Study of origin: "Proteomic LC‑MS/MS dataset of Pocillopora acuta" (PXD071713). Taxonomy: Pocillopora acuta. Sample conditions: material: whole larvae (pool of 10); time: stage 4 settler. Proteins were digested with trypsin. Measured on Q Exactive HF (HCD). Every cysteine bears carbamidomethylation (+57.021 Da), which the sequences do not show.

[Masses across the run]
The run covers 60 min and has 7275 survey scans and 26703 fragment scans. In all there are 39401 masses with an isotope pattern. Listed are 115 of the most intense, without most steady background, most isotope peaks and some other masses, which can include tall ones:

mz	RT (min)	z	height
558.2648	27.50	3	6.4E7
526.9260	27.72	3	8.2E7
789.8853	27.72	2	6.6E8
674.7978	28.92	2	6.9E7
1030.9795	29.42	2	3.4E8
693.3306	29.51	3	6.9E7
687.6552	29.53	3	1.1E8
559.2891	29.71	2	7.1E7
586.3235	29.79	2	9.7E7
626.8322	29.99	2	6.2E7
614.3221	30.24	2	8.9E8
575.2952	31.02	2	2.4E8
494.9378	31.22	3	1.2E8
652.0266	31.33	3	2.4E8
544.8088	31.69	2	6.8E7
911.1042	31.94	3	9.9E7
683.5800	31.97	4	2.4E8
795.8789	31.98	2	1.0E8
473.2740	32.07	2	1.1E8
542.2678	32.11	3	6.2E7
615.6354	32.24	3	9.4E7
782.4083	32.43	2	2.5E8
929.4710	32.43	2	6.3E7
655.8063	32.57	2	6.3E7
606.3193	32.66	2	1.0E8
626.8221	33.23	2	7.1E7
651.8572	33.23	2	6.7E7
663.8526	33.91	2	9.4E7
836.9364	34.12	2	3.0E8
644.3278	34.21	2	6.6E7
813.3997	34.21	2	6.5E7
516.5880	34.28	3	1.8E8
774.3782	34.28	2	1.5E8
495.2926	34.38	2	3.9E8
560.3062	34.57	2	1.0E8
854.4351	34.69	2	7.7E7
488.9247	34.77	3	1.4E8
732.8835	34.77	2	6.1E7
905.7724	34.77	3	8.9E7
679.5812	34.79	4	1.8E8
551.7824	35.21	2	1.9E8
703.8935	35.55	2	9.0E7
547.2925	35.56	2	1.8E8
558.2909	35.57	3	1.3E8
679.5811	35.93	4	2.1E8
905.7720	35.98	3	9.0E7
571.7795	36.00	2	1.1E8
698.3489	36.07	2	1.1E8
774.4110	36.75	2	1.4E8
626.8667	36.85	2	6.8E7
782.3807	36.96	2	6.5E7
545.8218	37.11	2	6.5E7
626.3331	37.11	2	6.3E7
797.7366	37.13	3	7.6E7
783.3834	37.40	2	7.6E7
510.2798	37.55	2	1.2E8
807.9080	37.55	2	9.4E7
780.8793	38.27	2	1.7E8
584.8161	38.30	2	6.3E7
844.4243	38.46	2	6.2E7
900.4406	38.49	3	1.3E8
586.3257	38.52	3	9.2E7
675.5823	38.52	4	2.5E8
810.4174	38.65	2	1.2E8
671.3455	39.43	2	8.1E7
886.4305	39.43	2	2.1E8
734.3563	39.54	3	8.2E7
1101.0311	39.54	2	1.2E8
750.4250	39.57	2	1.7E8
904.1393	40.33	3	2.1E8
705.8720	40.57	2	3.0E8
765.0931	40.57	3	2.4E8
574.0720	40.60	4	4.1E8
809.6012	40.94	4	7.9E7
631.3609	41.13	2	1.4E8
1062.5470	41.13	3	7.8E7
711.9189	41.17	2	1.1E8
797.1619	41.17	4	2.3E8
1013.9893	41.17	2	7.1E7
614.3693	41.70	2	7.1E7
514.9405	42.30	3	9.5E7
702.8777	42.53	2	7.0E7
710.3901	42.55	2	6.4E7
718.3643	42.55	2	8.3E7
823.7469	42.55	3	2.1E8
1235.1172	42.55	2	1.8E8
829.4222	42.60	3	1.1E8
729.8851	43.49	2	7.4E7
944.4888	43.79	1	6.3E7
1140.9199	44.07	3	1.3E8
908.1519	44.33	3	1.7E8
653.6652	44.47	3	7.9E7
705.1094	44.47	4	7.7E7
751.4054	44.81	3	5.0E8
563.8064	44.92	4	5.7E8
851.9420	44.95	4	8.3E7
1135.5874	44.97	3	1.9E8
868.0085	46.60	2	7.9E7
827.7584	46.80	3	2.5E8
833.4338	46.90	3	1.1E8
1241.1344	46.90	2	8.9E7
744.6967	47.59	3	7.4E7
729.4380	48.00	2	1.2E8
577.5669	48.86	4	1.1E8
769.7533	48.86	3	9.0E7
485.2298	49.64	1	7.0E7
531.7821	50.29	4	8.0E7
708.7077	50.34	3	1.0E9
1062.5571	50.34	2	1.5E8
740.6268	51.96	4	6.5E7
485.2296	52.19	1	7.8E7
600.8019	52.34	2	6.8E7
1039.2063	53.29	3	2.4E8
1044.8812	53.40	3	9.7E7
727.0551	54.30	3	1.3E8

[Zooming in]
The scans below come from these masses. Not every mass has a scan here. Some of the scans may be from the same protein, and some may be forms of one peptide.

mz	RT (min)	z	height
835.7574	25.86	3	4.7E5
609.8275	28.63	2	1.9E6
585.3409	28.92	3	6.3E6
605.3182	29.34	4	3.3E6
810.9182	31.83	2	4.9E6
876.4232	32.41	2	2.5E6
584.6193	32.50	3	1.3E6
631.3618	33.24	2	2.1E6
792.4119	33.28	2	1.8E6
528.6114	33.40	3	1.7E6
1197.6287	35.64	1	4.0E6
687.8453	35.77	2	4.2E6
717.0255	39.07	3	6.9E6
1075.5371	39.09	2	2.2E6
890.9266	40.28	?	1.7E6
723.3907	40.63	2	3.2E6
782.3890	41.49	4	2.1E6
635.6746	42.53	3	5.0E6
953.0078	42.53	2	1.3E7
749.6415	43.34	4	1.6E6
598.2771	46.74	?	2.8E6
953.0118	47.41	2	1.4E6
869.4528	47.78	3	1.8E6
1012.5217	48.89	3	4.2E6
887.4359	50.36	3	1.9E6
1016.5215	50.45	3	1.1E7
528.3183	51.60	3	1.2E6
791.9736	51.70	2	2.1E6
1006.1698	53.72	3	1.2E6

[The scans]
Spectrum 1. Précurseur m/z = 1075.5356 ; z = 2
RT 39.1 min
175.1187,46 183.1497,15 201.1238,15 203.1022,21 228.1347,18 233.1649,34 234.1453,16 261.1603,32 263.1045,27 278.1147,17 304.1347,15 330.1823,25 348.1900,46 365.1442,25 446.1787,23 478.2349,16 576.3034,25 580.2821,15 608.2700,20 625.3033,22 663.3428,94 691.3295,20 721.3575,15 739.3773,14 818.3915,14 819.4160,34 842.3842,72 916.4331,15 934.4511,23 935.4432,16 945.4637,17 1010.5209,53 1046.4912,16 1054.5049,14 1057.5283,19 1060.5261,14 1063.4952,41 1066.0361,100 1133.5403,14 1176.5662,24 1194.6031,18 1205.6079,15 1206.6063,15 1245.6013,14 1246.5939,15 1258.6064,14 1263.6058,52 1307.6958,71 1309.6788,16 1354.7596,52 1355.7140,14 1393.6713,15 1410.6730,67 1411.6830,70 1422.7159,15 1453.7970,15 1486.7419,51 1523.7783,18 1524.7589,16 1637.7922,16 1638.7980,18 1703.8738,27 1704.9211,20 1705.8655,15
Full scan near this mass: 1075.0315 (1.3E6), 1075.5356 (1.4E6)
Best match: ECRPIADIGFVIDSSGSIGR via the M+1 peak
Certainty: high
Fragment annotation:
- 175.1187: y1
- 446.1787: b3
- 576.3034: y6
- 580.2821: b10^2
- 663.3428: y7
- 842.3842: b7
- 1010.5209: y19^2
- 1066.0361: p-H2O^2
- 1194.6031: y12
- 1258.6064: b11
- 1307.6958: y13
- 1422.7159: y14
- 1486.7419: b13
- 1703.8738: y17

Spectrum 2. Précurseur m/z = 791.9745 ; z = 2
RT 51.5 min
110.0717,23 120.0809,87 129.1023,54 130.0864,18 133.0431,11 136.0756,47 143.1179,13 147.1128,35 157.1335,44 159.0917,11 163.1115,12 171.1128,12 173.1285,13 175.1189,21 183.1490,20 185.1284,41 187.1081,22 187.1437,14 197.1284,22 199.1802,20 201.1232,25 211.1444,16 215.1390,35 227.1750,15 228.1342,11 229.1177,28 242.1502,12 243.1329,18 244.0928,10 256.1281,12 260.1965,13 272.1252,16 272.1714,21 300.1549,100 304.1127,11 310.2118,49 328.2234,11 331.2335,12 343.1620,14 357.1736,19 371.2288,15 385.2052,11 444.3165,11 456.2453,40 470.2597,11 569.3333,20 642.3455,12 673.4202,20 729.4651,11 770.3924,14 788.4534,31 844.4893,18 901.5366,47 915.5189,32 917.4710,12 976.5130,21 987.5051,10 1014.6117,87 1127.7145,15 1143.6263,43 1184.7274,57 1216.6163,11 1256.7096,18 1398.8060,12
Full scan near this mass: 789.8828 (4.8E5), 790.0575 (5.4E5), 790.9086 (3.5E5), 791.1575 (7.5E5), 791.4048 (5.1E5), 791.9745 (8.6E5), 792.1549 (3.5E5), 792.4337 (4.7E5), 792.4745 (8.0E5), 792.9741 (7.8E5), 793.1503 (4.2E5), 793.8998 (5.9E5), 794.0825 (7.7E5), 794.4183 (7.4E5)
Best match: ALDVGIILDQTLALK
Certainty: high
Fragment annotation:
- 129.1023: y1-H2O
- 130.0864: y1-NH3
- 147.1128: y1
- 157.1335: a2
- 185.1284: b2
- 260.1965: y2
- 272.1252: int DVG
- 300.1549: b3
- 331.2335: y3
- 385.2052: int LDVG
- 444.3165: y4
- 456.2453: b5
- 470.2597: int ILDQ
- 569.3333: b6
- 673.4202: y6
- 788.4534: y7
- 901.5366: y8
- 1014.6117: y9
- 1127.7145: y10
- 1184.7274: y11
- 1398.8060: y13

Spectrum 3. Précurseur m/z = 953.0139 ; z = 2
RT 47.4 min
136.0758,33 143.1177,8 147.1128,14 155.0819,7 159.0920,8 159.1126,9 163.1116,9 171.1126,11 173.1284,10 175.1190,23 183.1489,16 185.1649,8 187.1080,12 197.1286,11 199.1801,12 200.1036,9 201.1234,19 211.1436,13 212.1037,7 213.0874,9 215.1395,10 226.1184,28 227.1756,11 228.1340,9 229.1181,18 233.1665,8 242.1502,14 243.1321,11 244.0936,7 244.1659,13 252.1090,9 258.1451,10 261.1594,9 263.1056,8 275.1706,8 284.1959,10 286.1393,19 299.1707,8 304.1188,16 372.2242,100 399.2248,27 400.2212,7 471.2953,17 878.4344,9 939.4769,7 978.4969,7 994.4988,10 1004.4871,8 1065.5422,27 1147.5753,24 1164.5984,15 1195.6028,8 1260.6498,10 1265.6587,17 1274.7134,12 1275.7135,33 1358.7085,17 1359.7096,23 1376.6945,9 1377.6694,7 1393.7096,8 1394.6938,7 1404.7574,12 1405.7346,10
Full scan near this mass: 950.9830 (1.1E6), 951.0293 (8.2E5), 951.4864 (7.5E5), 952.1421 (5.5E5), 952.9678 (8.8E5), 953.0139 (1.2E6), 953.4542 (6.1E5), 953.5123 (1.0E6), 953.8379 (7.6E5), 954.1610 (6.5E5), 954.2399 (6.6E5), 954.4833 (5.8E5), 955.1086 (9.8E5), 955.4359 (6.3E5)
Best match: IDLGLQTVANDFFVPQK
Certainty: high
Fragment annotation:
- 147.1128: y1
- 201.1234: a2
- 229.1181: b2
- 258.1451: y2-NH3
- 275.1706: y2
- 284.1959: int LGL
- 286.1393: int DLG
- 299.1707: int GLQ
- 372.2242: y3
- 399.2248: b4
- 400.2212: int GLQT
- 471.2953: y4
- 994.4988: y8
- 1065.5422: y9
- 1147.5753: y10-NH3
- 1164.5984: y10
- 1265.6587: y11
- 1376.6945: y12-NH3
- 1393.7096: y12

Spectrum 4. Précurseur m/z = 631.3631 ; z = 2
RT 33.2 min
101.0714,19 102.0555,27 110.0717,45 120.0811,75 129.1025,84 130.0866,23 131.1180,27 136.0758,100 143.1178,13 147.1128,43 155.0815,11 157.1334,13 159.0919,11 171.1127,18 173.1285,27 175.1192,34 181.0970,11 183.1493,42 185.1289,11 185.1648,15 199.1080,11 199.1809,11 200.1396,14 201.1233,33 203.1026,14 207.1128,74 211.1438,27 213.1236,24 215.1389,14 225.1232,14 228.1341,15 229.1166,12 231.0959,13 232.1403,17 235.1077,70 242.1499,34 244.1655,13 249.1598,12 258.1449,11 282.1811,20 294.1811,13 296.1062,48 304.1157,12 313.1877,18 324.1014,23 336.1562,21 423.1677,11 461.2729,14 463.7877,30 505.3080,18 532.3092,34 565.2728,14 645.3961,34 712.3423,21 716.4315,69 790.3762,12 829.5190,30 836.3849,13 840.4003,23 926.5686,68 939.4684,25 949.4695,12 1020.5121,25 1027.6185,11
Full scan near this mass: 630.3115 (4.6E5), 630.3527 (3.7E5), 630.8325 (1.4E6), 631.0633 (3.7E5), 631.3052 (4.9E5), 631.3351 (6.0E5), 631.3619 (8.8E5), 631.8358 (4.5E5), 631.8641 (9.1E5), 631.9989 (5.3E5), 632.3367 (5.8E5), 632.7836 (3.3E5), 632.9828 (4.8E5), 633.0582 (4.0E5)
Best match: AYTPLAIASAGVK
Certainty: high
Fragment annotation:
- 129.1025: y1-H2O
- 130.0866: y1-NH3
- 136.0758: immonium Y
- 147.1128: y1
- 207.1128: a2
- 228.1341: int AGV
- 235.1077: b2
- 258.1449: y6-NH3^2
- 282.1811: int PLA
- 336.1562: b3
- 461.2729: y5
- 463.7877: y10^2
- 505.3080: y11-H2O^2
- 532.3092: y6
- 645.3961: y7
- 716.4315: y8
- 829.5190: y9
- 926.5686: y10
- 1027.6185: y11

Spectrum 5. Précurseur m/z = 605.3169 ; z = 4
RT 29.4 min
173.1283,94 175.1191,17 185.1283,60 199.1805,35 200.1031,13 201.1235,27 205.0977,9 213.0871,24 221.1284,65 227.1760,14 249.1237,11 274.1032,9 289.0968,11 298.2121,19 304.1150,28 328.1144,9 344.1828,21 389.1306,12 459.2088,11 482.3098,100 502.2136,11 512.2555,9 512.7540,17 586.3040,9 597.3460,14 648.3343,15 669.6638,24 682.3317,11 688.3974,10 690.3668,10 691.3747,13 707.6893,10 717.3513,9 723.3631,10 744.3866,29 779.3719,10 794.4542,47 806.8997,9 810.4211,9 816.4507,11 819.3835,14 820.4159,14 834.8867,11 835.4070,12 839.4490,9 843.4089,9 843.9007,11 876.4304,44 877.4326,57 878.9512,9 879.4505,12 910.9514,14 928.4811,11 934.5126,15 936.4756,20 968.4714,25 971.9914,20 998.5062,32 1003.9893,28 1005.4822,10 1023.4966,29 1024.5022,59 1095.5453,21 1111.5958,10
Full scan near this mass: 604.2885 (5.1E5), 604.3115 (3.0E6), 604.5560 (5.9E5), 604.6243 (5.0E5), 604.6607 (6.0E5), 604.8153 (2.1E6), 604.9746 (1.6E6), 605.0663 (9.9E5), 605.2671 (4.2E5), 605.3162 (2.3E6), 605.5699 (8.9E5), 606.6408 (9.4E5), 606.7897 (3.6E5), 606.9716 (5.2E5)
Best match: ALLLADSDLYRPSNGM[+15.9949]RPNVAK via the M+1 peak
Certainty: low
Fragment annotation:
- 185.1283: b2
- 201.1235: y2-NH3
- 298.2121: b3
- 669.6638: y18^3
- 744.3866: y13-H2O^2
- 910.9514: y16^2
- 936.4756: b17-H2O^2
- 968.4714: y17^2
- 971.9914: y18-CH4SO^2
- 1003.9893: y18^2

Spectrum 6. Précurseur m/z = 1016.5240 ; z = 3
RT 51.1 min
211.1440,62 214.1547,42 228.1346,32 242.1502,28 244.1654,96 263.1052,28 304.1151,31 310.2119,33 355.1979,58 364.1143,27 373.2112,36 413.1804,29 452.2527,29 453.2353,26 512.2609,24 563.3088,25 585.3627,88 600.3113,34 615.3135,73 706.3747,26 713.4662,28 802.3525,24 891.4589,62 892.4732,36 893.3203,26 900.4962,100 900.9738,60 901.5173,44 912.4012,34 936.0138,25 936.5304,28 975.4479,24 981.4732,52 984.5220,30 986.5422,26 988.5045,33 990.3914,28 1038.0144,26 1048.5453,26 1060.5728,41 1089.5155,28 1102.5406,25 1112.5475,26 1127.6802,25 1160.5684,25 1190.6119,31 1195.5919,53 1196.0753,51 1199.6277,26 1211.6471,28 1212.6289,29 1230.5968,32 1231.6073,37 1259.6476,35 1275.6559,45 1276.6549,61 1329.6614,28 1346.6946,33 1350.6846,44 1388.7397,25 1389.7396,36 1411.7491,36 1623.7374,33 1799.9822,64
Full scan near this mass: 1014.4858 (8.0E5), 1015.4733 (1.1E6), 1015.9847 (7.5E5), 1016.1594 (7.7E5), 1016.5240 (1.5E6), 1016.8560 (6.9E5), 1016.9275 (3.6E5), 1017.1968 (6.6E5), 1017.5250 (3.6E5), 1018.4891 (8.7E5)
Best match: QIASSNDNVFTAPGFEELESVVKPIVEK
Certainty: fairly high
Fragment annotation:
- 214.1547: a2
- 242.1502: b2
- 310.2119: int PIV
- 585.3627: y5
- 713.4662: y6
- 900.4962: y16^2
- 912.4012: b9-NH3
- 936.0138: y17^2
- 986.5422: y18^2
- 1127.6802: y10
- 1799.9822: y16

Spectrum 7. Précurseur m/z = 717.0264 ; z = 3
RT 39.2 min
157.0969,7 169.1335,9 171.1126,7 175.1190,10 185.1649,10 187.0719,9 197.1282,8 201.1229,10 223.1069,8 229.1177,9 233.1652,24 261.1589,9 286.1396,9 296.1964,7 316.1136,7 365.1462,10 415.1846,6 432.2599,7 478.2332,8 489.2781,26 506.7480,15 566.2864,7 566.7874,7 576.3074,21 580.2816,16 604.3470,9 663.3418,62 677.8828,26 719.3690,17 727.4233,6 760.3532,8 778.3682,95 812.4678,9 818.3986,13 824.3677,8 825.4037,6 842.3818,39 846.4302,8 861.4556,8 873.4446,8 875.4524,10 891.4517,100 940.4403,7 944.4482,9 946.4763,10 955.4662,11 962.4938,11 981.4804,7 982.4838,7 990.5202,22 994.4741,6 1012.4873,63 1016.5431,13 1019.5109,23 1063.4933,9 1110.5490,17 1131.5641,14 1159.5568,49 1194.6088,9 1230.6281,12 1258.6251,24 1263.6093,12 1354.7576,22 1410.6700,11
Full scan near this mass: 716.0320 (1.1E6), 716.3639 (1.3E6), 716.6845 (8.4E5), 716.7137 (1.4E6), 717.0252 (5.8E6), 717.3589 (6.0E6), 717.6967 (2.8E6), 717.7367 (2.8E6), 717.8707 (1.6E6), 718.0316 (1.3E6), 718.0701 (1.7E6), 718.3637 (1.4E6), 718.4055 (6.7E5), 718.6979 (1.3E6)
Best match: ECRPIADIGFVIDSSGSIGR
Certainty: high
Fragment annotation:
- 171.1126: int IG
- 175.1190: y1
- 187.0719: int AD
- 201.1229: int SI
- 229.1177: int DI
- 286.1396: int DIG
- 432.2599: y4
- 478.2332: b8^2
- 489.2781: y5
- 506.7480: b9^2
- 576.3074: y6
- 580.2816: b10^2
- 663.3418: y7
- 760.3532: y8-H2O
- 778.3682: y8
- 824.3677: b7-H2O
- 842.3818: b7
- 873.4446: y9-H2O
- 891.4517: y9
- 955.4662: b8
- 990.5202: y10
- 994.4741: b9-H2O
- 1012.4873: b9
- 1131.5641: a10
- 1159.5568: b10
- 1194.6088: y12
- 1230.6281: a11
- 1258.6251: b11

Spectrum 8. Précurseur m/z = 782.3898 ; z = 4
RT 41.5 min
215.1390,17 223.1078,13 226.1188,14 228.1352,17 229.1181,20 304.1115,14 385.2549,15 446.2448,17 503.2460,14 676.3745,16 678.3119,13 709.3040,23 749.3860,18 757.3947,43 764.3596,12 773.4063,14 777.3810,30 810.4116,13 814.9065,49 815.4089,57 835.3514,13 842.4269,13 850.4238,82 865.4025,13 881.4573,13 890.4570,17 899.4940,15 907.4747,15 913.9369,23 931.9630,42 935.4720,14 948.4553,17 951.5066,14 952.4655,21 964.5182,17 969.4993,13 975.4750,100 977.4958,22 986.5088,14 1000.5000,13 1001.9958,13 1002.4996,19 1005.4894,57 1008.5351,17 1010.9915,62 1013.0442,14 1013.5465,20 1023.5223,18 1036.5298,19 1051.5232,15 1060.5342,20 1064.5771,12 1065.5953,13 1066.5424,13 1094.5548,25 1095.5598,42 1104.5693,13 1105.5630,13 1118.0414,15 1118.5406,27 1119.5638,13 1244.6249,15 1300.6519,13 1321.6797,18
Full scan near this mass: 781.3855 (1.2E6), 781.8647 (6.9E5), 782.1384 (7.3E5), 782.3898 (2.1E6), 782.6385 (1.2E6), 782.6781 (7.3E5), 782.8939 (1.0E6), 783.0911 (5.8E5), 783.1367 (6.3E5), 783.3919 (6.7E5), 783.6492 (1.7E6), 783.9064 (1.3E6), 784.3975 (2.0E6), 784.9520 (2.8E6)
Best match: YKQEEVLDVASYADYVRPYSFSELPR via the M+2 peak
Certainty: fairly high
Fragment annotation:
- 229.1181: int EV
- 385.2549: y3
- 503.2460: b8^2
- 678.3119: b5
- 749.3860: a6
- 757.3947: y12^2
- 777.3810: b6
- 814.9065: y13^2
- 815.4089: y13^2+i
- 850.4238: y14^2
- 890.4570: b7
- 931.9630: y15^2
- 975.4750: y16^2
- 977.4958: a8
- 1001.9958: y17-H2O^2
- 1002.4996: y17-H2O^2+i
- 1005.4894: b8
- 1010.9915: y17^2
- 1051.5232: y18-H2O^2
- 1060.5342: y18^2
- 1095.5598: y9
- 1104.5693: b9
- 1105.5630: b9+i
- 1118.0414: y19^2
- 1118.5406: y19^2+i
- 1244.6249: b11-H2O

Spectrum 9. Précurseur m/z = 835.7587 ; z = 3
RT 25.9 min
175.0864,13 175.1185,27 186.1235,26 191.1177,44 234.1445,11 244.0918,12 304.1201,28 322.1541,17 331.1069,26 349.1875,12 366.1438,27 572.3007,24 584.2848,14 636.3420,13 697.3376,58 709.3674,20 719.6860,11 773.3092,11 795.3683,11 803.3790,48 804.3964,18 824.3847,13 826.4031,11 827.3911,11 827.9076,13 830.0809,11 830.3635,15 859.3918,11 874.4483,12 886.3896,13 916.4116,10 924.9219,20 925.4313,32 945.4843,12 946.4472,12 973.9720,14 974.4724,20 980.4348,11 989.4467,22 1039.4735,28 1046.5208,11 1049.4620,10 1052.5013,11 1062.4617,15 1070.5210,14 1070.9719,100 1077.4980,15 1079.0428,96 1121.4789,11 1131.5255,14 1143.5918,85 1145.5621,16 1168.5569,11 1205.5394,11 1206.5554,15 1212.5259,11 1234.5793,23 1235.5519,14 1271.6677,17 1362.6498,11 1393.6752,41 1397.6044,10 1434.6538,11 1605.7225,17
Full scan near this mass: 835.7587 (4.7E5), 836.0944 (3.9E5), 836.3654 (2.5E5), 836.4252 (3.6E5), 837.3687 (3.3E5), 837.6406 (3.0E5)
Best match: YGKPLCDETGIKPTACQALQVR
Certainty: fairly high
Fragment annotation:
- 175.1185: y1
- 349.1875: b3
- 572.3007: y10^2
- 636.3420: y11^2
- 719.6860: y19^3
- 830.0809: p-NH3^3
- 874.4483: y7
- 945.4843: y8
- 973.9720: y17^2
- 974.4724: y17^2+i
- 1046.5208: y9
- 1052.5013: b19^2
- 1070.5210: y19-NH3^2
- 1079.0428: y19^2
- 1121.4789: b10
- 1143.5918: y10
- 1234.5793: b11
- 1271.6677: y11
- 1362.6498: b12

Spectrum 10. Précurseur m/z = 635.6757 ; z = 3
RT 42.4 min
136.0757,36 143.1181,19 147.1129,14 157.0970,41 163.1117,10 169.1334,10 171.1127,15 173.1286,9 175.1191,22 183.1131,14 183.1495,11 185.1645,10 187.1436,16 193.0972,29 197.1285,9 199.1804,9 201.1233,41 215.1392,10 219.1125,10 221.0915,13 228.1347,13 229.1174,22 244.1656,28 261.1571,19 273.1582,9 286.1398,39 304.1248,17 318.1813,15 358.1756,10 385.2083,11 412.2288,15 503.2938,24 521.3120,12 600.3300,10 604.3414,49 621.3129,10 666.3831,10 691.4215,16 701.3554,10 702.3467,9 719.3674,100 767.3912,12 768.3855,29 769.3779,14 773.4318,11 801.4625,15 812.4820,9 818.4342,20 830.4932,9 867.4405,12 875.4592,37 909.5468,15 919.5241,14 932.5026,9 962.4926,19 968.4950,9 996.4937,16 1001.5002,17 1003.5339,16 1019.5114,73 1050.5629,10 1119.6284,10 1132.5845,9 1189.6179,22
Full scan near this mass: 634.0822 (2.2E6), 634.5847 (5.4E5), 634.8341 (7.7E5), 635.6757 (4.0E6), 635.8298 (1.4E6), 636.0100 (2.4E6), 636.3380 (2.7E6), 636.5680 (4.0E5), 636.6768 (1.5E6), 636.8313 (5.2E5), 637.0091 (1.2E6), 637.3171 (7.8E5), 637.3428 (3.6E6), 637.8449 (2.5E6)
Best match: GVEVFALGIGSGVDTSQLR
Certainty: high
Fragment annotation:
- 143.1181: int LG-CO
- 157.0970: b2
- 171.1127: int LG
- 175.1191: y1
- 201.1233: int VE-CO
- 219.1125: int FA
- 228.1347: int GIG
- 229.1174: int VE
- 286.1398: b3
- 318.1813: int VFA
- 385.2083: b4
- 503.2938: y4
- 604.3414: y5
- 701.3554: y6-H2O
- 702.3467: y6-NH3
- 719.3674: y6
- 818.4342: y7
- 875.4592: y8
- 962.4926: y9
- 1001.5002: y10-H2O
- 1019.5114: y10
- 1189.6179: y12

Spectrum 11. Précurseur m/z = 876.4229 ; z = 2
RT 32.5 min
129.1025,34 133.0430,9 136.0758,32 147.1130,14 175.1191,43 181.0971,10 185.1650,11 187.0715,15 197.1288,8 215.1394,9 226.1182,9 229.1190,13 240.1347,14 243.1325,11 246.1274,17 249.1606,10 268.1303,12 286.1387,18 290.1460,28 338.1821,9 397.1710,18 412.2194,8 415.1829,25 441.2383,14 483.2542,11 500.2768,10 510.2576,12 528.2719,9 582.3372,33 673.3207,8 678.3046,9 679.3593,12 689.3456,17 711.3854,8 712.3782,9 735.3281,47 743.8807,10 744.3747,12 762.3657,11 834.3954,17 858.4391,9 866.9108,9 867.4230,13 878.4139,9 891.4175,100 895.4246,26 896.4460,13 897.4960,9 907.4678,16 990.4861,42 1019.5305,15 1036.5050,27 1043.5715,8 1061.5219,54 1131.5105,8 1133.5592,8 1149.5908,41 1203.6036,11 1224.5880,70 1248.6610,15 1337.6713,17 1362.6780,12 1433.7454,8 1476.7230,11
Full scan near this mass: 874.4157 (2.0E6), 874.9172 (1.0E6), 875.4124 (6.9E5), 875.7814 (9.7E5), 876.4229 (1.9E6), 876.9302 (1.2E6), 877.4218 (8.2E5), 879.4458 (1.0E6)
Best match: EGVEIYAVGVGSSVDDR
Certainty: high
Fragment annotation:
- 136.0758: immonium Y
- 175.1191: y1
- 187.0715: b2
- 215.1394: int EI-CO
- 229.1190: int VE
- 243.1325: int EI
- 268.1303: b3-H2O
- 286.1387: b3
- 290.1460: y2
- 397.1710: b4-H2O
- 415.1829: b4
- 510.2576: b5-H2O
- 528.2719: b5
- 673.3207: b6-H2O
- 678.3046: y6
- 735.3281: y7
- 762.3657: b7
- 834.3954: y8
- 867.4230: p-H2O^2
- 891.4175: y9
- 990.4861: y10
- 1061.5219: y11
- 1224.5880: y12
- 1337.6713: y13

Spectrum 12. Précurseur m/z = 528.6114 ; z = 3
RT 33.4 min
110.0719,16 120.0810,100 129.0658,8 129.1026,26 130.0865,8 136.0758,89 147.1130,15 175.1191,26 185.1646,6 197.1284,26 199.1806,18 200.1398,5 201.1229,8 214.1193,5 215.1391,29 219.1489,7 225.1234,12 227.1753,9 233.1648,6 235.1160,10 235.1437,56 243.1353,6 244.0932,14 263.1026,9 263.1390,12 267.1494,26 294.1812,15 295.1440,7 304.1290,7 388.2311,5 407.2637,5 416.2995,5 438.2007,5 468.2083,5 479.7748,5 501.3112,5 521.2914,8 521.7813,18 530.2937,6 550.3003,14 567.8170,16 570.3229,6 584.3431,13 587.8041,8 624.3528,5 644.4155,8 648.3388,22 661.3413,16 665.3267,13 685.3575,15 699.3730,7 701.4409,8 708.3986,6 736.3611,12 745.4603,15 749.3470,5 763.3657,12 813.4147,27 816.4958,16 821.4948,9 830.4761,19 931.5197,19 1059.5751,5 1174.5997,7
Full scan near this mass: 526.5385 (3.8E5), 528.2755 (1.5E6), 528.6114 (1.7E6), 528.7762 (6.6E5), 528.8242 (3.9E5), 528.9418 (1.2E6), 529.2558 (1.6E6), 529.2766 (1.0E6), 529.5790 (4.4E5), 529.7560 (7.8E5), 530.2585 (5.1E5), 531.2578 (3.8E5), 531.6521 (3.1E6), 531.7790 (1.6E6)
Best match: YVFDQDATDLLKR
Certainty: fairly high
Fragment annotation:
- 120.0810: immonium F
- 136.0758: immonium Y
- 175.1191: y1
- 199.1806: int LL-CO
- 200.1398: y3-NH3^2
- 227.1753: int LL
- 235.1437: a2
- 244.0932: int DQ
- 263.1026: int FD
- 263.1390: b2
- 416.2995: y3
- 521.2914: y9-H2O^2
- 521.7813: y9-NH3^2
- 530.2937: y9^2
- 587.8041: y10^2
- 644.4155: y5
- 661.3413: y11^2
- 745.4603: y6
- 816.4958: y7
- 931.5197: y8
- 1059.5751: y9
- 1174.5997: y10
Looks chimeric with: TKDFEQVADFIDR/3 at m/z 528.60, with y4 550.3003, y5 665.3267, y6 736.3611, b6 749.3470

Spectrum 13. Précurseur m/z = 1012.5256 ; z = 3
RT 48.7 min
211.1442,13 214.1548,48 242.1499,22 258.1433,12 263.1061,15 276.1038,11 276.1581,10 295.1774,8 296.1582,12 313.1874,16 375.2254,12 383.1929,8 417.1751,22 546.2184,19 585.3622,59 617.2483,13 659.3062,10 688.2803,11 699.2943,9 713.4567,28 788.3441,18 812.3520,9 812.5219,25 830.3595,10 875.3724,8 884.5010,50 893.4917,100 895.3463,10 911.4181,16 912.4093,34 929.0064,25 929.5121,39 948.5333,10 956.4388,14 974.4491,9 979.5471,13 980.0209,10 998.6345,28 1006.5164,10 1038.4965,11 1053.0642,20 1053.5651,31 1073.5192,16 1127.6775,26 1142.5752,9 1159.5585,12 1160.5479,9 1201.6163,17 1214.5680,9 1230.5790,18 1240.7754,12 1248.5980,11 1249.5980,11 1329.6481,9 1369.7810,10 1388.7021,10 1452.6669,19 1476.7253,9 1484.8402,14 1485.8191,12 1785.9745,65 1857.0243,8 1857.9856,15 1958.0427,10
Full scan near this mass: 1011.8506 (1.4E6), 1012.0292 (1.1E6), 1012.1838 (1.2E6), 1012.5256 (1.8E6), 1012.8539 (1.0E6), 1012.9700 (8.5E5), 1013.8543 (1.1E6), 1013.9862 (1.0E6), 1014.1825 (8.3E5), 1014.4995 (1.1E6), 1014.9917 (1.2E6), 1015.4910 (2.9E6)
Best match: QIASSNDNVFTAPGFDELESVVKPIVEK via the M+2 peak
Certainty: high
Fragment annotation:
- 211.1442: int PI
- 214.1548: a2
- 242.1499: b2
- 258.1433: y2-H2O
- 263.1061: int FD
- 276.1581: y2
- 295.1774: b3-H2O
- 296.1582: b3-NH3
- 313.1874: b3
- 375.2254: y3
- 383.1929: b4-NH3
- 546.2184: int PGFDE
- 585.3622: y5
- 659.3062: int PGFDEL
- 699.2943: b7-NH3
- 713.4567: y6
- 812.3520: b8-H2O
- 812.5219: y7
- 830.3595: b8
- 893.4917: y16^2
- 911.4181: b9-H2O
- 912.4093: b9-NH3
- 929.0064: y17^2
- 929.5121: y17^2+i
- 979.5471: y18^2
- 998.6345: y9
- 1053.0642: y19^2
- 1053.5651: y19^2+i
- 1127.6775: y10
- 1159.5585: b11-H2O
- 1230.5790: b12-H2O
- 1240.7754: y11
- 1248.5980: b12
- 1249.5980: b12+i
- 1369.7810: y12
- 1484.8402: y13
- 1785.9745: y16
- 1857.0243: y17
- 1958.0427: y18

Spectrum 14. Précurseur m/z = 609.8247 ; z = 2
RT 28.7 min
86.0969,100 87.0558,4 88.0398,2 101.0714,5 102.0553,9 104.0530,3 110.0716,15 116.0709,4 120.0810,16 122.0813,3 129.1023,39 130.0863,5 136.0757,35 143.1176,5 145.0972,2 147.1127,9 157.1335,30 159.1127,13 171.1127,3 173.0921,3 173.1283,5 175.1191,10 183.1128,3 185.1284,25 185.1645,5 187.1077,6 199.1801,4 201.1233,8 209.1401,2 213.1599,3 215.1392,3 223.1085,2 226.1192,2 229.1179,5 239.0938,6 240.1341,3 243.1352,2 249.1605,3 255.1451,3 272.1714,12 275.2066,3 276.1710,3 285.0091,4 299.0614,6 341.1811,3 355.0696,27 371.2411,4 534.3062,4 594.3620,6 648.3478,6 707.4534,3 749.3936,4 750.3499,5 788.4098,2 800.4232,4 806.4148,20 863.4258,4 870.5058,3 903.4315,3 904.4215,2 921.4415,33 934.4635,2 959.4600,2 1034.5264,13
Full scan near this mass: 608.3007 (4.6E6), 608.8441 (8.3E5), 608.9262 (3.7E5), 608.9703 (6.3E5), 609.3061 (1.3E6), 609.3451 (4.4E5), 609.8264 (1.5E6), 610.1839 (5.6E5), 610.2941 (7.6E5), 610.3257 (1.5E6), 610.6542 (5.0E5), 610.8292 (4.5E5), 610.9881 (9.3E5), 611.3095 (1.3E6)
Best match: ALIDGTNYVPR
Certainty: high
Fragment annotation:
- 86.0969: immonium L/I
- 87.0558: immonium N
- 88.0398: immonium D
- 136.0757: immonium Y
- 157.1335: a2
- 175.1191: y1
- 185.1284: b2
- 201.1233: int ID-CO
- 229.1179: int ID
- 255.1451: y2-NH3
- 272.1714: y2
- 371.2411: y3
- 534.3062: y4
- 648.3478: y5
- 749.3936: y6
- 788.4098: y7-H2O
- 806.4148: y7
- 903.4315: y8-H2O
- 904.4215: y8-NH3
- 921.4415: y8
- 1034.5264: y9

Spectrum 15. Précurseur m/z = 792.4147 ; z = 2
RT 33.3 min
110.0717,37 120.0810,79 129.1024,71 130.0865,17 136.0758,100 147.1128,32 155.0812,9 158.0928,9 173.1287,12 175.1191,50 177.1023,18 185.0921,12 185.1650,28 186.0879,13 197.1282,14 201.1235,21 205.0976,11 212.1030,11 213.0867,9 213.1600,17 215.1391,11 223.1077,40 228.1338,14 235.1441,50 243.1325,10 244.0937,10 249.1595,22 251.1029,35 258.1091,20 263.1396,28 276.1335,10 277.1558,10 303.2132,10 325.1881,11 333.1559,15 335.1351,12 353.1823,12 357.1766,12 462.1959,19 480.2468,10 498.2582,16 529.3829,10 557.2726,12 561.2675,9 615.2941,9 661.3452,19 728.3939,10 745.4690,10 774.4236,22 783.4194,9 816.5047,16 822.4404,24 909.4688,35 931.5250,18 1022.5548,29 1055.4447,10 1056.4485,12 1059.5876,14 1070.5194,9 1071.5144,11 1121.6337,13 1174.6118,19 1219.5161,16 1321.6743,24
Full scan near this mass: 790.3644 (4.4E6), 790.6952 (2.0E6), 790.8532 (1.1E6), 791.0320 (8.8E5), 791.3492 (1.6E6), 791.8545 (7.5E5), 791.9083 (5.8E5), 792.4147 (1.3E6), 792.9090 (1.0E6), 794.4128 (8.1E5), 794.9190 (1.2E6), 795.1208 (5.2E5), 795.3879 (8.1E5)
The same neutral mass as scan 12, at another charge and at about the same time. Recurring here: scan 12's b2, y1, y6, y7, y8, y9, y10 and y11^2.
Best match: YVFDQDATDLLKR
Certainty: fairly high
Fragment annotation:
- 120.0810: immonium F
- 136.0758: immonium Y
- 158.0928: y1-NH3
- 175.1191: y1
- 235.1441: a2
- 263.1396: b2
- 303.2132: y2
- 529.3829: y4
- 661.3452: y11^2
- 745.4690: y6
- 816.5047: y7
- 931.5250: y8
- 1055.4447: b9
- 1056.4485: b9+i
- 1059.5876: y9
- 1174.6118: y10
- 1321.6743: y11

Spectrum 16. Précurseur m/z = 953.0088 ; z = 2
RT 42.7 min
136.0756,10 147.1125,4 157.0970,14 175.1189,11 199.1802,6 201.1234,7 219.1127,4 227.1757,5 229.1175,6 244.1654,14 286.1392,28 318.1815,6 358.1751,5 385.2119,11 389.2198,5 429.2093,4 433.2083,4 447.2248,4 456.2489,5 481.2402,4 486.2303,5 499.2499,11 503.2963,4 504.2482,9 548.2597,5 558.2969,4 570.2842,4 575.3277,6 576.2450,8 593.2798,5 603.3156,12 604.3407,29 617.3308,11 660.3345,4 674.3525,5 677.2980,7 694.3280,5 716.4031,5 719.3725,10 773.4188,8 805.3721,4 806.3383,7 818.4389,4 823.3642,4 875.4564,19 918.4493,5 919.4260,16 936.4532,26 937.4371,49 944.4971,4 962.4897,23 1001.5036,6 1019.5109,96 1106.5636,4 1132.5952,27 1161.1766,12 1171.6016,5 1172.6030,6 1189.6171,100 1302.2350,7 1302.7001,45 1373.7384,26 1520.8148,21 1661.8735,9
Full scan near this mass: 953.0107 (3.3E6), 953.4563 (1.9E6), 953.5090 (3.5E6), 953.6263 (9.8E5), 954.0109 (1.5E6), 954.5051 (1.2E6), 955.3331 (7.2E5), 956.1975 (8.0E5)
Same neutral mass as scan 10, at another charge and at about the same time. Shared peaks include scan 10's y4, y5, y6, y7, y8, y9, y10 and y12.
Best match: GVEVFALGIGSGVDTSQLR
Certainty: high
Fragment annotation:
- 157.0970: b2
- 175.1189: y1
- 201.1234: int VE-CO
- 219.1127: int FA
- 229.1175: int VE
- 286.1392: b3
- 318.1815: int VFA
- 385.2119: b4
- 389.2198: int FALG
- 447.2248: int EVFA
- 503.2963: y4
- 603.3156: b6
- 604.3407: y5
- 716.4031: b7
- 719.3725: y6
- 773.4188: b8
- 818.4389: y7
- 875.4564: y8
- 944.4971: p-NH3^2
- 962.4897: y9
- 1001.5036: y10-H2O
- 1019.5109: y10
- 1132.5952: y11
- 1171.6016: y12-H2O
- 1172.6030: y12-H2O+i
- 1189.6171: y12
- 1302.7001: y13
- 1373.7384: y14
- 1520.8148: y15

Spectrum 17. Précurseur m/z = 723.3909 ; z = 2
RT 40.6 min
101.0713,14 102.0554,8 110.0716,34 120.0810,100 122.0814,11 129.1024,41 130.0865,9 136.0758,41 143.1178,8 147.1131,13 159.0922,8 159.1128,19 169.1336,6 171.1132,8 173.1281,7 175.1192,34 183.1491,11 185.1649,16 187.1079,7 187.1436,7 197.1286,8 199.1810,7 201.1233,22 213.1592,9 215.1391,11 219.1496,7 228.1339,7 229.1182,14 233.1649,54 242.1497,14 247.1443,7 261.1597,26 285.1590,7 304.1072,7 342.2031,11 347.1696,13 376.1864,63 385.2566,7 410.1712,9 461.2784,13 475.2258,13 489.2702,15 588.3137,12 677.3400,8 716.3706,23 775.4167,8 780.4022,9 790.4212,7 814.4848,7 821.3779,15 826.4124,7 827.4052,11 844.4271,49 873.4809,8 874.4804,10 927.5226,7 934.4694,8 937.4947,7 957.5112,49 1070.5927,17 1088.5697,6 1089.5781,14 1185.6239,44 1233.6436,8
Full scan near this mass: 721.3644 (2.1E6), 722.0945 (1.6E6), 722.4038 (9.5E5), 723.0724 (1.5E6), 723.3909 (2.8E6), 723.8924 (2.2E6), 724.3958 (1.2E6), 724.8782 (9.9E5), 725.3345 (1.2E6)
Best match: FIDIIQQIQGDR
Certainty: high
Fragment annotation:
- 101.0713: immonium Q
- 120.0810: immonium F
- 175.1192: y1
- 201.1233: int ID-CO
- 229.1182: int ID
- 233.1649: a2
- 242.1497: int IQ
- 261.1597: b2
- 342.2031: int IDI
- 347.1696: y3
- 376.1864: b3
- 461.2784: a4
- 475.2258: y4
- 489.2702: b4
- 588.3137: y5
- 716.3706: y6
- 826.4124: y7-H2O
- 827.4052: y7-NH3
- 844.4271: y7
- 957.5112: y8
- 1070.5927: y9
- 1185.6239: y10

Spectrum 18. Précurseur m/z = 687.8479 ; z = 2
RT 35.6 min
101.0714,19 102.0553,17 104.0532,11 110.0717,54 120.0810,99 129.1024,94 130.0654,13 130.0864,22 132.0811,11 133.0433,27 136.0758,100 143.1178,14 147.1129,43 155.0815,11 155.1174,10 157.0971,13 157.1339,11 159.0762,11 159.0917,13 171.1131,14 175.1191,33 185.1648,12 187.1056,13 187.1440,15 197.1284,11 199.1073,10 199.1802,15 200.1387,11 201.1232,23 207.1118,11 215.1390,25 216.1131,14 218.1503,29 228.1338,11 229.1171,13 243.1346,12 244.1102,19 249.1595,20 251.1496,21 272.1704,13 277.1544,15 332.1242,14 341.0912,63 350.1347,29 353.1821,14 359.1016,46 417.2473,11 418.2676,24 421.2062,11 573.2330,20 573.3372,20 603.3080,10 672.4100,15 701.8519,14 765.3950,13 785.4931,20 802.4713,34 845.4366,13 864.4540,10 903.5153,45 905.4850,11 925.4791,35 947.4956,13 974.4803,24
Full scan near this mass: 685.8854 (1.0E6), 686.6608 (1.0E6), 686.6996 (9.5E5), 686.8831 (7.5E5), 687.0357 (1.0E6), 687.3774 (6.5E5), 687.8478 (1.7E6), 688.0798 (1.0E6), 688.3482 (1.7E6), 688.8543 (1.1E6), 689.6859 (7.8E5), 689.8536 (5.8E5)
Best match: [-17.0265]-QSCITGDLVTVAK
Certainty: high
Fragment annotation:
- 101.0714: immonium Q
- 129.1024: y1-H2O
- 130.0864: y1-NH3
- 133.0433: immonium C(cam)
- 147.1129: y1
- 200.1387: y2-H2O
- 201.1232: y2-NH3
- 218.1503: y2
- 341.0912: b3-H2O
- 359.1016: b3
- 418.2676: y4
- 573.2330: b5
- 802.4713: y8
- 903.5153: y9

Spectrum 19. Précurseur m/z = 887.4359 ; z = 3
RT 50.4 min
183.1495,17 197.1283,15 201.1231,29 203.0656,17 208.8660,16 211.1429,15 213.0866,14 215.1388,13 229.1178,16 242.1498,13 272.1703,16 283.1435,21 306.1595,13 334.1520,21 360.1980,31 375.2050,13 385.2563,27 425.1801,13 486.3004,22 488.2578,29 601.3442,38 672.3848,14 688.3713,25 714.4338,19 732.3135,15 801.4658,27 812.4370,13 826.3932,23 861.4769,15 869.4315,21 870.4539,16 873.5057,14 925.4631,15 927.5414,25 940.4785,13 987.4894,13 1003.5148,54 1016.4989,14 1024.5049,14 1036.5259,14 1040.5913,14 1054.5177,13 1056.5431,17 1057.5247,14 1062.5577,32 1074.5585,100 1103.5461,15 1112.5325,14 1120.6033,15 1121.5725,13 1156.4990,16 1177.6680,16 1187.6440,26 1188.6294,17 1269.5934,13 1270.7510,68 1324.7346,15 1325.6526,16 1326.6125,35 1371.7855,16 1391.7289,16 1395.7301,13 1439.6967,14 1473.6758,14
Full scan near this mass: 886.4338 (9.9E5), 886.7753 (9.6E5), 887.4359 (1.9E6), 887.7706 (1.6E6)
Best match: YFNPDYQIDLGFIADSSLLQGQR
Certainty: high
Fragment annotation:
- 283.1435: a2
- 360.1980: y3
- 425.1801: b3
- 488.2578: y4
- 601.3442: y5
- 714.4338: y6
- 801.4658: y7
- 1003.5148: y9
- 1056.5431: y10-H2O
- 1057.5247: y10-NH3
- 1074.5585: y10
- 1156.4990: b9
- 1187.6440: y11
- 1269.5934: b10
- 1326.6125: b11
- 1391.7289: y13
- 1473.6758: b12

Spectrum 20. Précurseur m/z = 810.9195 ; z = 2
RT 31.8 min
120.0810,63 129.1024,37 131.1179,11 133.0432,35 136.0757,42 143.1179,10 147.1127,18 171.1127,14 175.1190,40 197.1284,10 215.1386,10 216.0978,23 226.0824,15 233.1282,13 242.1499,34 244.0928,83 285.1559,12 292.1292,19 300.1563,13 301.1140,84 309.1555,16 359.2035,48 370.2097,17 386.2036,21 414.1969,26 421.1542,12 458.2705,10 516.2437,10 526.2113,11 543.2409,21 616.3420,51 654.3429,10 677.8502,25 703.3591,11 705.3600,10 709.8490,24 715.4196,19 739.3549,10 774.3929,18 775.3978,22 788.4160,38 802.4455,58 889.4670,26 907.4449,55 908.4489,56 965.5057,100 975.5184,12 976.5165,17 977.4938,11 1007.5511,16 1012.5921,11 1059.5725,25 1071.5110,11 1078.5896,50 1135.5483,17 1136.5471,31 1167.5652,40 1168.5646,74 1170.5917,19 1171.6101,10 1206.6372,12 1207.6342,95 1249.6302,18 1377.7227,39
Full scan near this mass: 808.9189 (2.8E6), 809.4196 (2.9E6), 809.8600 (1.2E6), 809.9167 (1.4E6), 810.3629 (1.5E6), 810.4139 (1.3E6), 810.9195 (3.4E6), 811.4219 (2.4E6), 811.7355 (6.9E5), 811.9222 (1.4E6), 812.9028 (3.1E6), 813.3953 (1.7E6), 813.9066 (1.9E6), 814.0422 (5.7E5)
Best match: NEGIEIYSVGTVPSR
Certainty: fairly high
Fragment annotation:
- 136.0757: immonium Y
- 143.1179: int GI-CO
- 171.1127: int GI
- 175.1190: y1
- 197.1284: int VP
- 216.0978: a2
- 226.0824: b2-H2O
- 244.0928: b2
- 300.1563: int EGI
- 301.1140: b3
- 359.2035: y3
- 386.2036: a4
- 414.1969: b4
- 458.2705: y4
- 526.2113: b5-NH3
- 543.2409: b5
- 616.3420: y6
- 802.4455: y8
- 965.5057: y9
- 1078.5896: y10
- 1207.6342: y11

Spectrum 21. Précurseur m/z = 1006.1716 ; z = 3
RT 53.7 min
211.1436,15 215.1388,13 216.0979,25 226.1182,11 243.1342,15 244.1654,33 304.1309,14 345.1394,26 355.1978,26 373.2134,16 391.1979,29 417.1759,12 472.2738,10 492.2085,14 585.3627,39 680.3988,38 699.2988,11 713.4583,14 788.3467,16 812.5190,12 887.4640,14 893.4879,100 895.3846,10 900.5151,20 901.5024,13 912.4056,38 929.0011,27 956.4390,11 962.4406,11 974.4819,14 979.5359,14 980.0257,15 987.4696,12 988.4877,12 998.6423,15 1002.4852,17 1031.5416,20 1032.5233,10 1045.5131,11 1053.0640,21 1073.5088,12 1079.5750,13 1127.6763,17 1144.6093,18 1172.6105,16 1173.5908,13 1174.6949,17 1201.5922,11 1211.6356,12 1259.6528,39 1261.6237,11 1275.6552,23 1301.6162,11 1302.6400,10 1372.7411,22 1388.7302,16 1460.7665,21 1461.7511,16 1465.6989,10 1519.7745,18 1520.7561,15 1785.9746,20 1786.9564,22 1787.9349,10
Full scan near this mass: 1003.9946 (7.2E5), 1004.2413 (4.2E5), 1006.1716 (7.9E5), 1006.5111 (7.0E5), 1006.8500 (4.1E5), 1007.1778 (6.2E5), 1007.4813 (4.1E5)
Best match: [-17.0265]-QIASSNDNVFTAPGFDELESVVKPIVEK
Certainty: fairly high
Fragment annotation:
- 226.1182: int APG
- 417.1759: int PGFD
- 585.3627: y5
- 699.2988: b7
- 713.4583: y6
- 812.5190: y7
- 893.4879: y16^2
- 895.3846: b9-NH3
- 912.4056: b9
- 929.0011: y17^2
- 979.5359: y18^2
- 998.6423: y9
- 1053.0640: y19^2
- 1127.6763: y10
- 1785.9746: y16

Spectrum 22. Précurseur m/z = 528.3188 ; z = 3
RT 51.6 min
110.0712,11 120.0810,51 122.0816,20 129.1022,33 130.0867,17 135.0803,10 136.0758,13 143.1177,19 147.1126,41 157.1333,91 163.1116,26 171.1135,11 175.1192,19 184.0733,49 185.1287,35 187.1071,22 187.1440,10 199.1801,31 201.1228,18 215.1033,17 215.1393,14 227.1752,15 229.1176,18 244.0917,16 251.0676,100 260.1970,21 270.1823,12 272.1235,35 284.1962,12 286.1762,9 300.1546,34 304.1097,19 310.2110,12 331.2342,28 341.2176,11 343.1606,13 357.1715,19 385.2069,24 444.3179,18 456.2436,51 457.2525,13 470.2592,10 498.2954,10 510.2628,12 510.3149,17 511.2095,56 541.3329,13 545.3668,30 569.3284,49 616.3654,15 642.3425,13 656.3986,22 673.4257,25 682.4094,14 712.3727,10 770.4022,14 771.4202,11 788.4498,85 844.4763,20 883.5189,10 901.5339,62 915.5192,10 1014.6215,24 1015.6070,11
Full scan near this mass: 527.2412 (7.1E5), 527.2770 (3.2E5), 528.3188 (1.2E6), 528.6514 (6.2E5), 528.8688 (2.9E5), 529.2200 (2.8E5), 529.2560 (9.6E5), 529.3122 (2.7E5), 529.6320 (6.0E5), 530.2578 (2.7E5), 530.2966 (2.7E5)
Same neutral mass as scan 2, at another charge and at about the same time. The peaks in common include that scan's y1, y2, y3, y4, y6, y7, y8 and y9.
Best match: ALDVGIILDQTLALK
Certainty: high
Fragment annotation:
- 129.1022: y1-H2O
- 130.0867: y1-NH3
- 143.1177: int GI-CO
- 147.1126: y1
- 157.1333: a2
- 171.1135: int GI
- 185.1287: b2
- 187.1071: int DV-CO
- 187.1440: int TL-CO
- 199.1801: int II-CO
- 201.1228: int LD-CO
- 215.1033: int DV
- 215.1393: int TL
- 227.1752: int II
- 229.1176: int LD
- 244.0917: int DQ
- 260.1970: y2
- 270.1823: int VGI
- 272.1235: int DVG
- 284.1962: int GII
- 286.1762: int TLA
- 300.1546: b3
- 331.2342: y3
- 385.2069: int LDVG
- 444.3179: y4
- 456.2436: b5
- 470.2592: int ILDQ
- 541.3329: a6
- 545.3668: y5
- 569.3284: b6
- 656.3986: y6-NH3
- 673.4257: y6
- 682.4094: b7
- 771.4202: y7-NH3
- 788.4498: y7
- 883.5189: y8-H2O
- 901.5339: y8
- 1014.6215: y9

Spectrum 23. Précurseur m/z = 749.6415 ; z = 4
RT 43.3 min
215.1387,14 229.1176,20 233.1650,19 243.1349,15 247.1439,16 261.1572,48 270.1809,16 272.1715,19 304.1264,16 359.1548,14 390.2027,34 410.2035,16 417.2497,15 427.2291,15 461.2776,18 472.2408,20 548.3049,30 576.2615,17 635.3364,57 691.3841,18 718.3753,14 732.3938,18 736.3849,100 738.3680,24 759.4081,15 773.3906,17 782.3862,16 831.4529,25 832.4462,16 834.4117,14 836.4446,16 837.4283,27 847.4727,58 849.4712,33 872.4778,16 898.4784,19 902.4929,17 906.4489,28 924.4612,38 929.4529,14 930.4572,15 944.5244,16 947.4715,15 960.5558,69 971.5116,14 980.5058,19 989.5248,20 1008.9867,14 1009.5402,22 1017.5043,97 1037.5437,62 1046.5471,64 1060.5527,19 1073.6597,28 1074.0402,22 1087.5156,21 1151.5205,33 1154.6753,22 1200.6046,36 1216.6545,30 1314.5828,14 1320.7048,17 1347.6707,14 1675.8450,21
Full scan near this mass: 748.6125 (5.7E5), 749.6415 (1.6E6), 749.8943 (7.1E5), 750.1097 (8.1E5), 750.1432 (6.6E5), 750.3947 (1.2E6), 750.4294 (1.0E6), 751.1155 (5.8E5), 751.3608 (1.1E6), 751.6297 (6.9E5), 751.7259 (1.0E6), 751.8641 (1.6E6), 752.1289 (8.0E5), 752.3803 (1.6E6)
Best match: FSSRPYVSLYFNTIKDDILTSSTVNK
Certainty: high
Fragment annotation:
- 215.1387: int TI
- 229.1176: int DI
- 261.1572: y2
- 304.1264: b3-H2O
- 359.1548: int KDD
- 461.2776: y4
- 472.2408: int IKDD
- 548.3049: y5
- 635.3364: y6
- 718.3753: y7-H2O
- 736.3849: y7
- 759.4081: y14-NH3^2
- 831.4529: y8-H2O
- 832.4462: y8-NH3
- 837.4283: b7
- 849.4712: y8
- 898.4784: y16^2
- 906.4489: b8-H2O
- 924.4612: b8
- 1008.9867: b17-NH3^2
- 1017.5043: b17^2
- 1037.5437: b9
- 1060.5527: y10-NH3
- 1074.0402: b18^2
- 1200.6046: b10
- 1320.7048: y12
- 1347.6707: b11
- 1675.8450: b14
Looks chimeric with: LGANAILGVSLAICK/2 at m/z 750.43, with b5 427.2291, y6 691.3841, y8 847.4727, y9 960.5558

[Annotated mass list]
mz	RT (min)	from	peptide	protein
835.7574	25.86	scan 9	YGKPLCDETGIKPTACQALQVR	Uncharacterized protein (A0A3M6URF6)
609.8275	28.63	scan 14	ALIDGTNYVPR	Uncharacterized protein (A0A3M6URF6)
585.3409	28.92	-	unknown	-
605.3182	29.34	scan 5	ALLLADSDLYRPSNGM[+15.9949]RPNVAK via the M+1 peak (uncertain)	a variant or close relative of Uncharacterized protein (A0A3M6URF6), if the peptide is right
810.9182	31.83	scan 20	NEGIEIYSVGTVPSR	Uncharacterized protein (A0A3M6URF6)
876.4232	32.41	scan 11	EGVEIYAVGVGSSVDDR	Uncharacterized protein (A0A3M6URF6)
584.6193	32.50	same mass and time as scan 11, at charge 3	EGVEIYAVGVGSSVDDR	Uncharacterized protein (A0A3M6URF6)
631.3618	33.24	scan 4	AYTPLAIASAGVK	a variant or close relative of Uncharacterized protein (A0A3M6URF6)
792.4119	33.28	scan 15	YVFDQDATDLLKR	Uncharacterized protein (A0A3M6URF6)
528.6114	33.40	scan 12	YVFDQDATDLLKR	Uncharacterized protein (A0A3M6URF6)
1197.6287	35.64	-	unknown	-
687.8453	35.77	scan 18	[-17.0265]-QSCITGDLVTVAK	a variant or close relative of Uncharacterized protein (A0A3M6URF6)
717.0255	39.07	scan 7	ECRPIADIGFVIDSSGSIGR	a variant or close relative of Uncharacterized protein (A0A3M6URF6)
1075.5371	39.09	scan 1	ECRPIADIGFVIDSSGSIGR via the M+1 peak	a variant or close relative of Uncharacterized protein (A0A3M6URF6)
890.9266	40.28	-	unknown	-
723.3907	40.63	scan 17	FIDIIQQIQGDR	Uncharacterized protein (A0A3M6URF6)
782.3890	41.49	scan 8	YKQEEVLDVASYADYVRPYSFSELPR via the M+2 peak	Uncharacterized protein (A0A3M6URF6)
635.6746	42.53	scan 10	GVEVFALGIGSGVDTSQLR	a variant or close relative of Uncharacterized protein (A0A3M6URF6)
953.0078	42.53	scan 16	GVEVFALGIGSGVDTSQLR	a variant or close relative of Uncharacterized protein (A0A3M6URF6)
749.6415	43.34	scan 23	FSSRPYVSLYFNTIKDDILTSSTVNK	Uncharacterized protein (A0A3M6URF6)
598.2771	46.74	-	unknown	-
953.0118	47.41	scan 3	IDLGLQTVANDFFVPQK	Uncharacterized protein (A0A3M6URF6)
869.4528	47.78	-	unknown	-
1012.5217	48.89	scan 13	QIASSNDNVFTAPGFDELESVVKPIVEK via the M+2 peak	a variant or close relative of Uncharacterized protein (A0A3M6URF6)
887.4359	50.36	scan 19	YFNPDYQIDLGFIADSSLLQGQR	Uncharacterized protein (A0A3M6URF6)
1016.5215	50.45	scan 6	QIASSNDNVFTAPGFEELESVVKPIVEK	a variant or close relative of Uncharacterized protein (A0A3M6URF6)
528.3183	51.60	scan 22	ALDVGIILDQTLALK	Uncharacterized protein (A0A3M6URF6)
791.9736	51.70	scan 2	ALDVGIILDQTLALK	Uncharacterized protein (A0A3M6URF6)
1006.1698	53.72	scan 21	[-17.0265]-QIASSNDNVFTAPGFDELESVVKPIVEK	a variant or close relative of Uncharacterized protein (A0A3M6URF6)

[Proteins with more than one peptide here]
- Scans 1, 2, 3, 4, 6, 7, 8, 9, 10, 11, 12, 13, 14, 15, 16, 17, 18, 19, 20, 21, 22 and 23: 17 peptides of Uncharacterized protein (pdam_00011689, A0A3M6URF6, Pocillopora damicornis) or of its close relatives. Scan 5 may belong here too.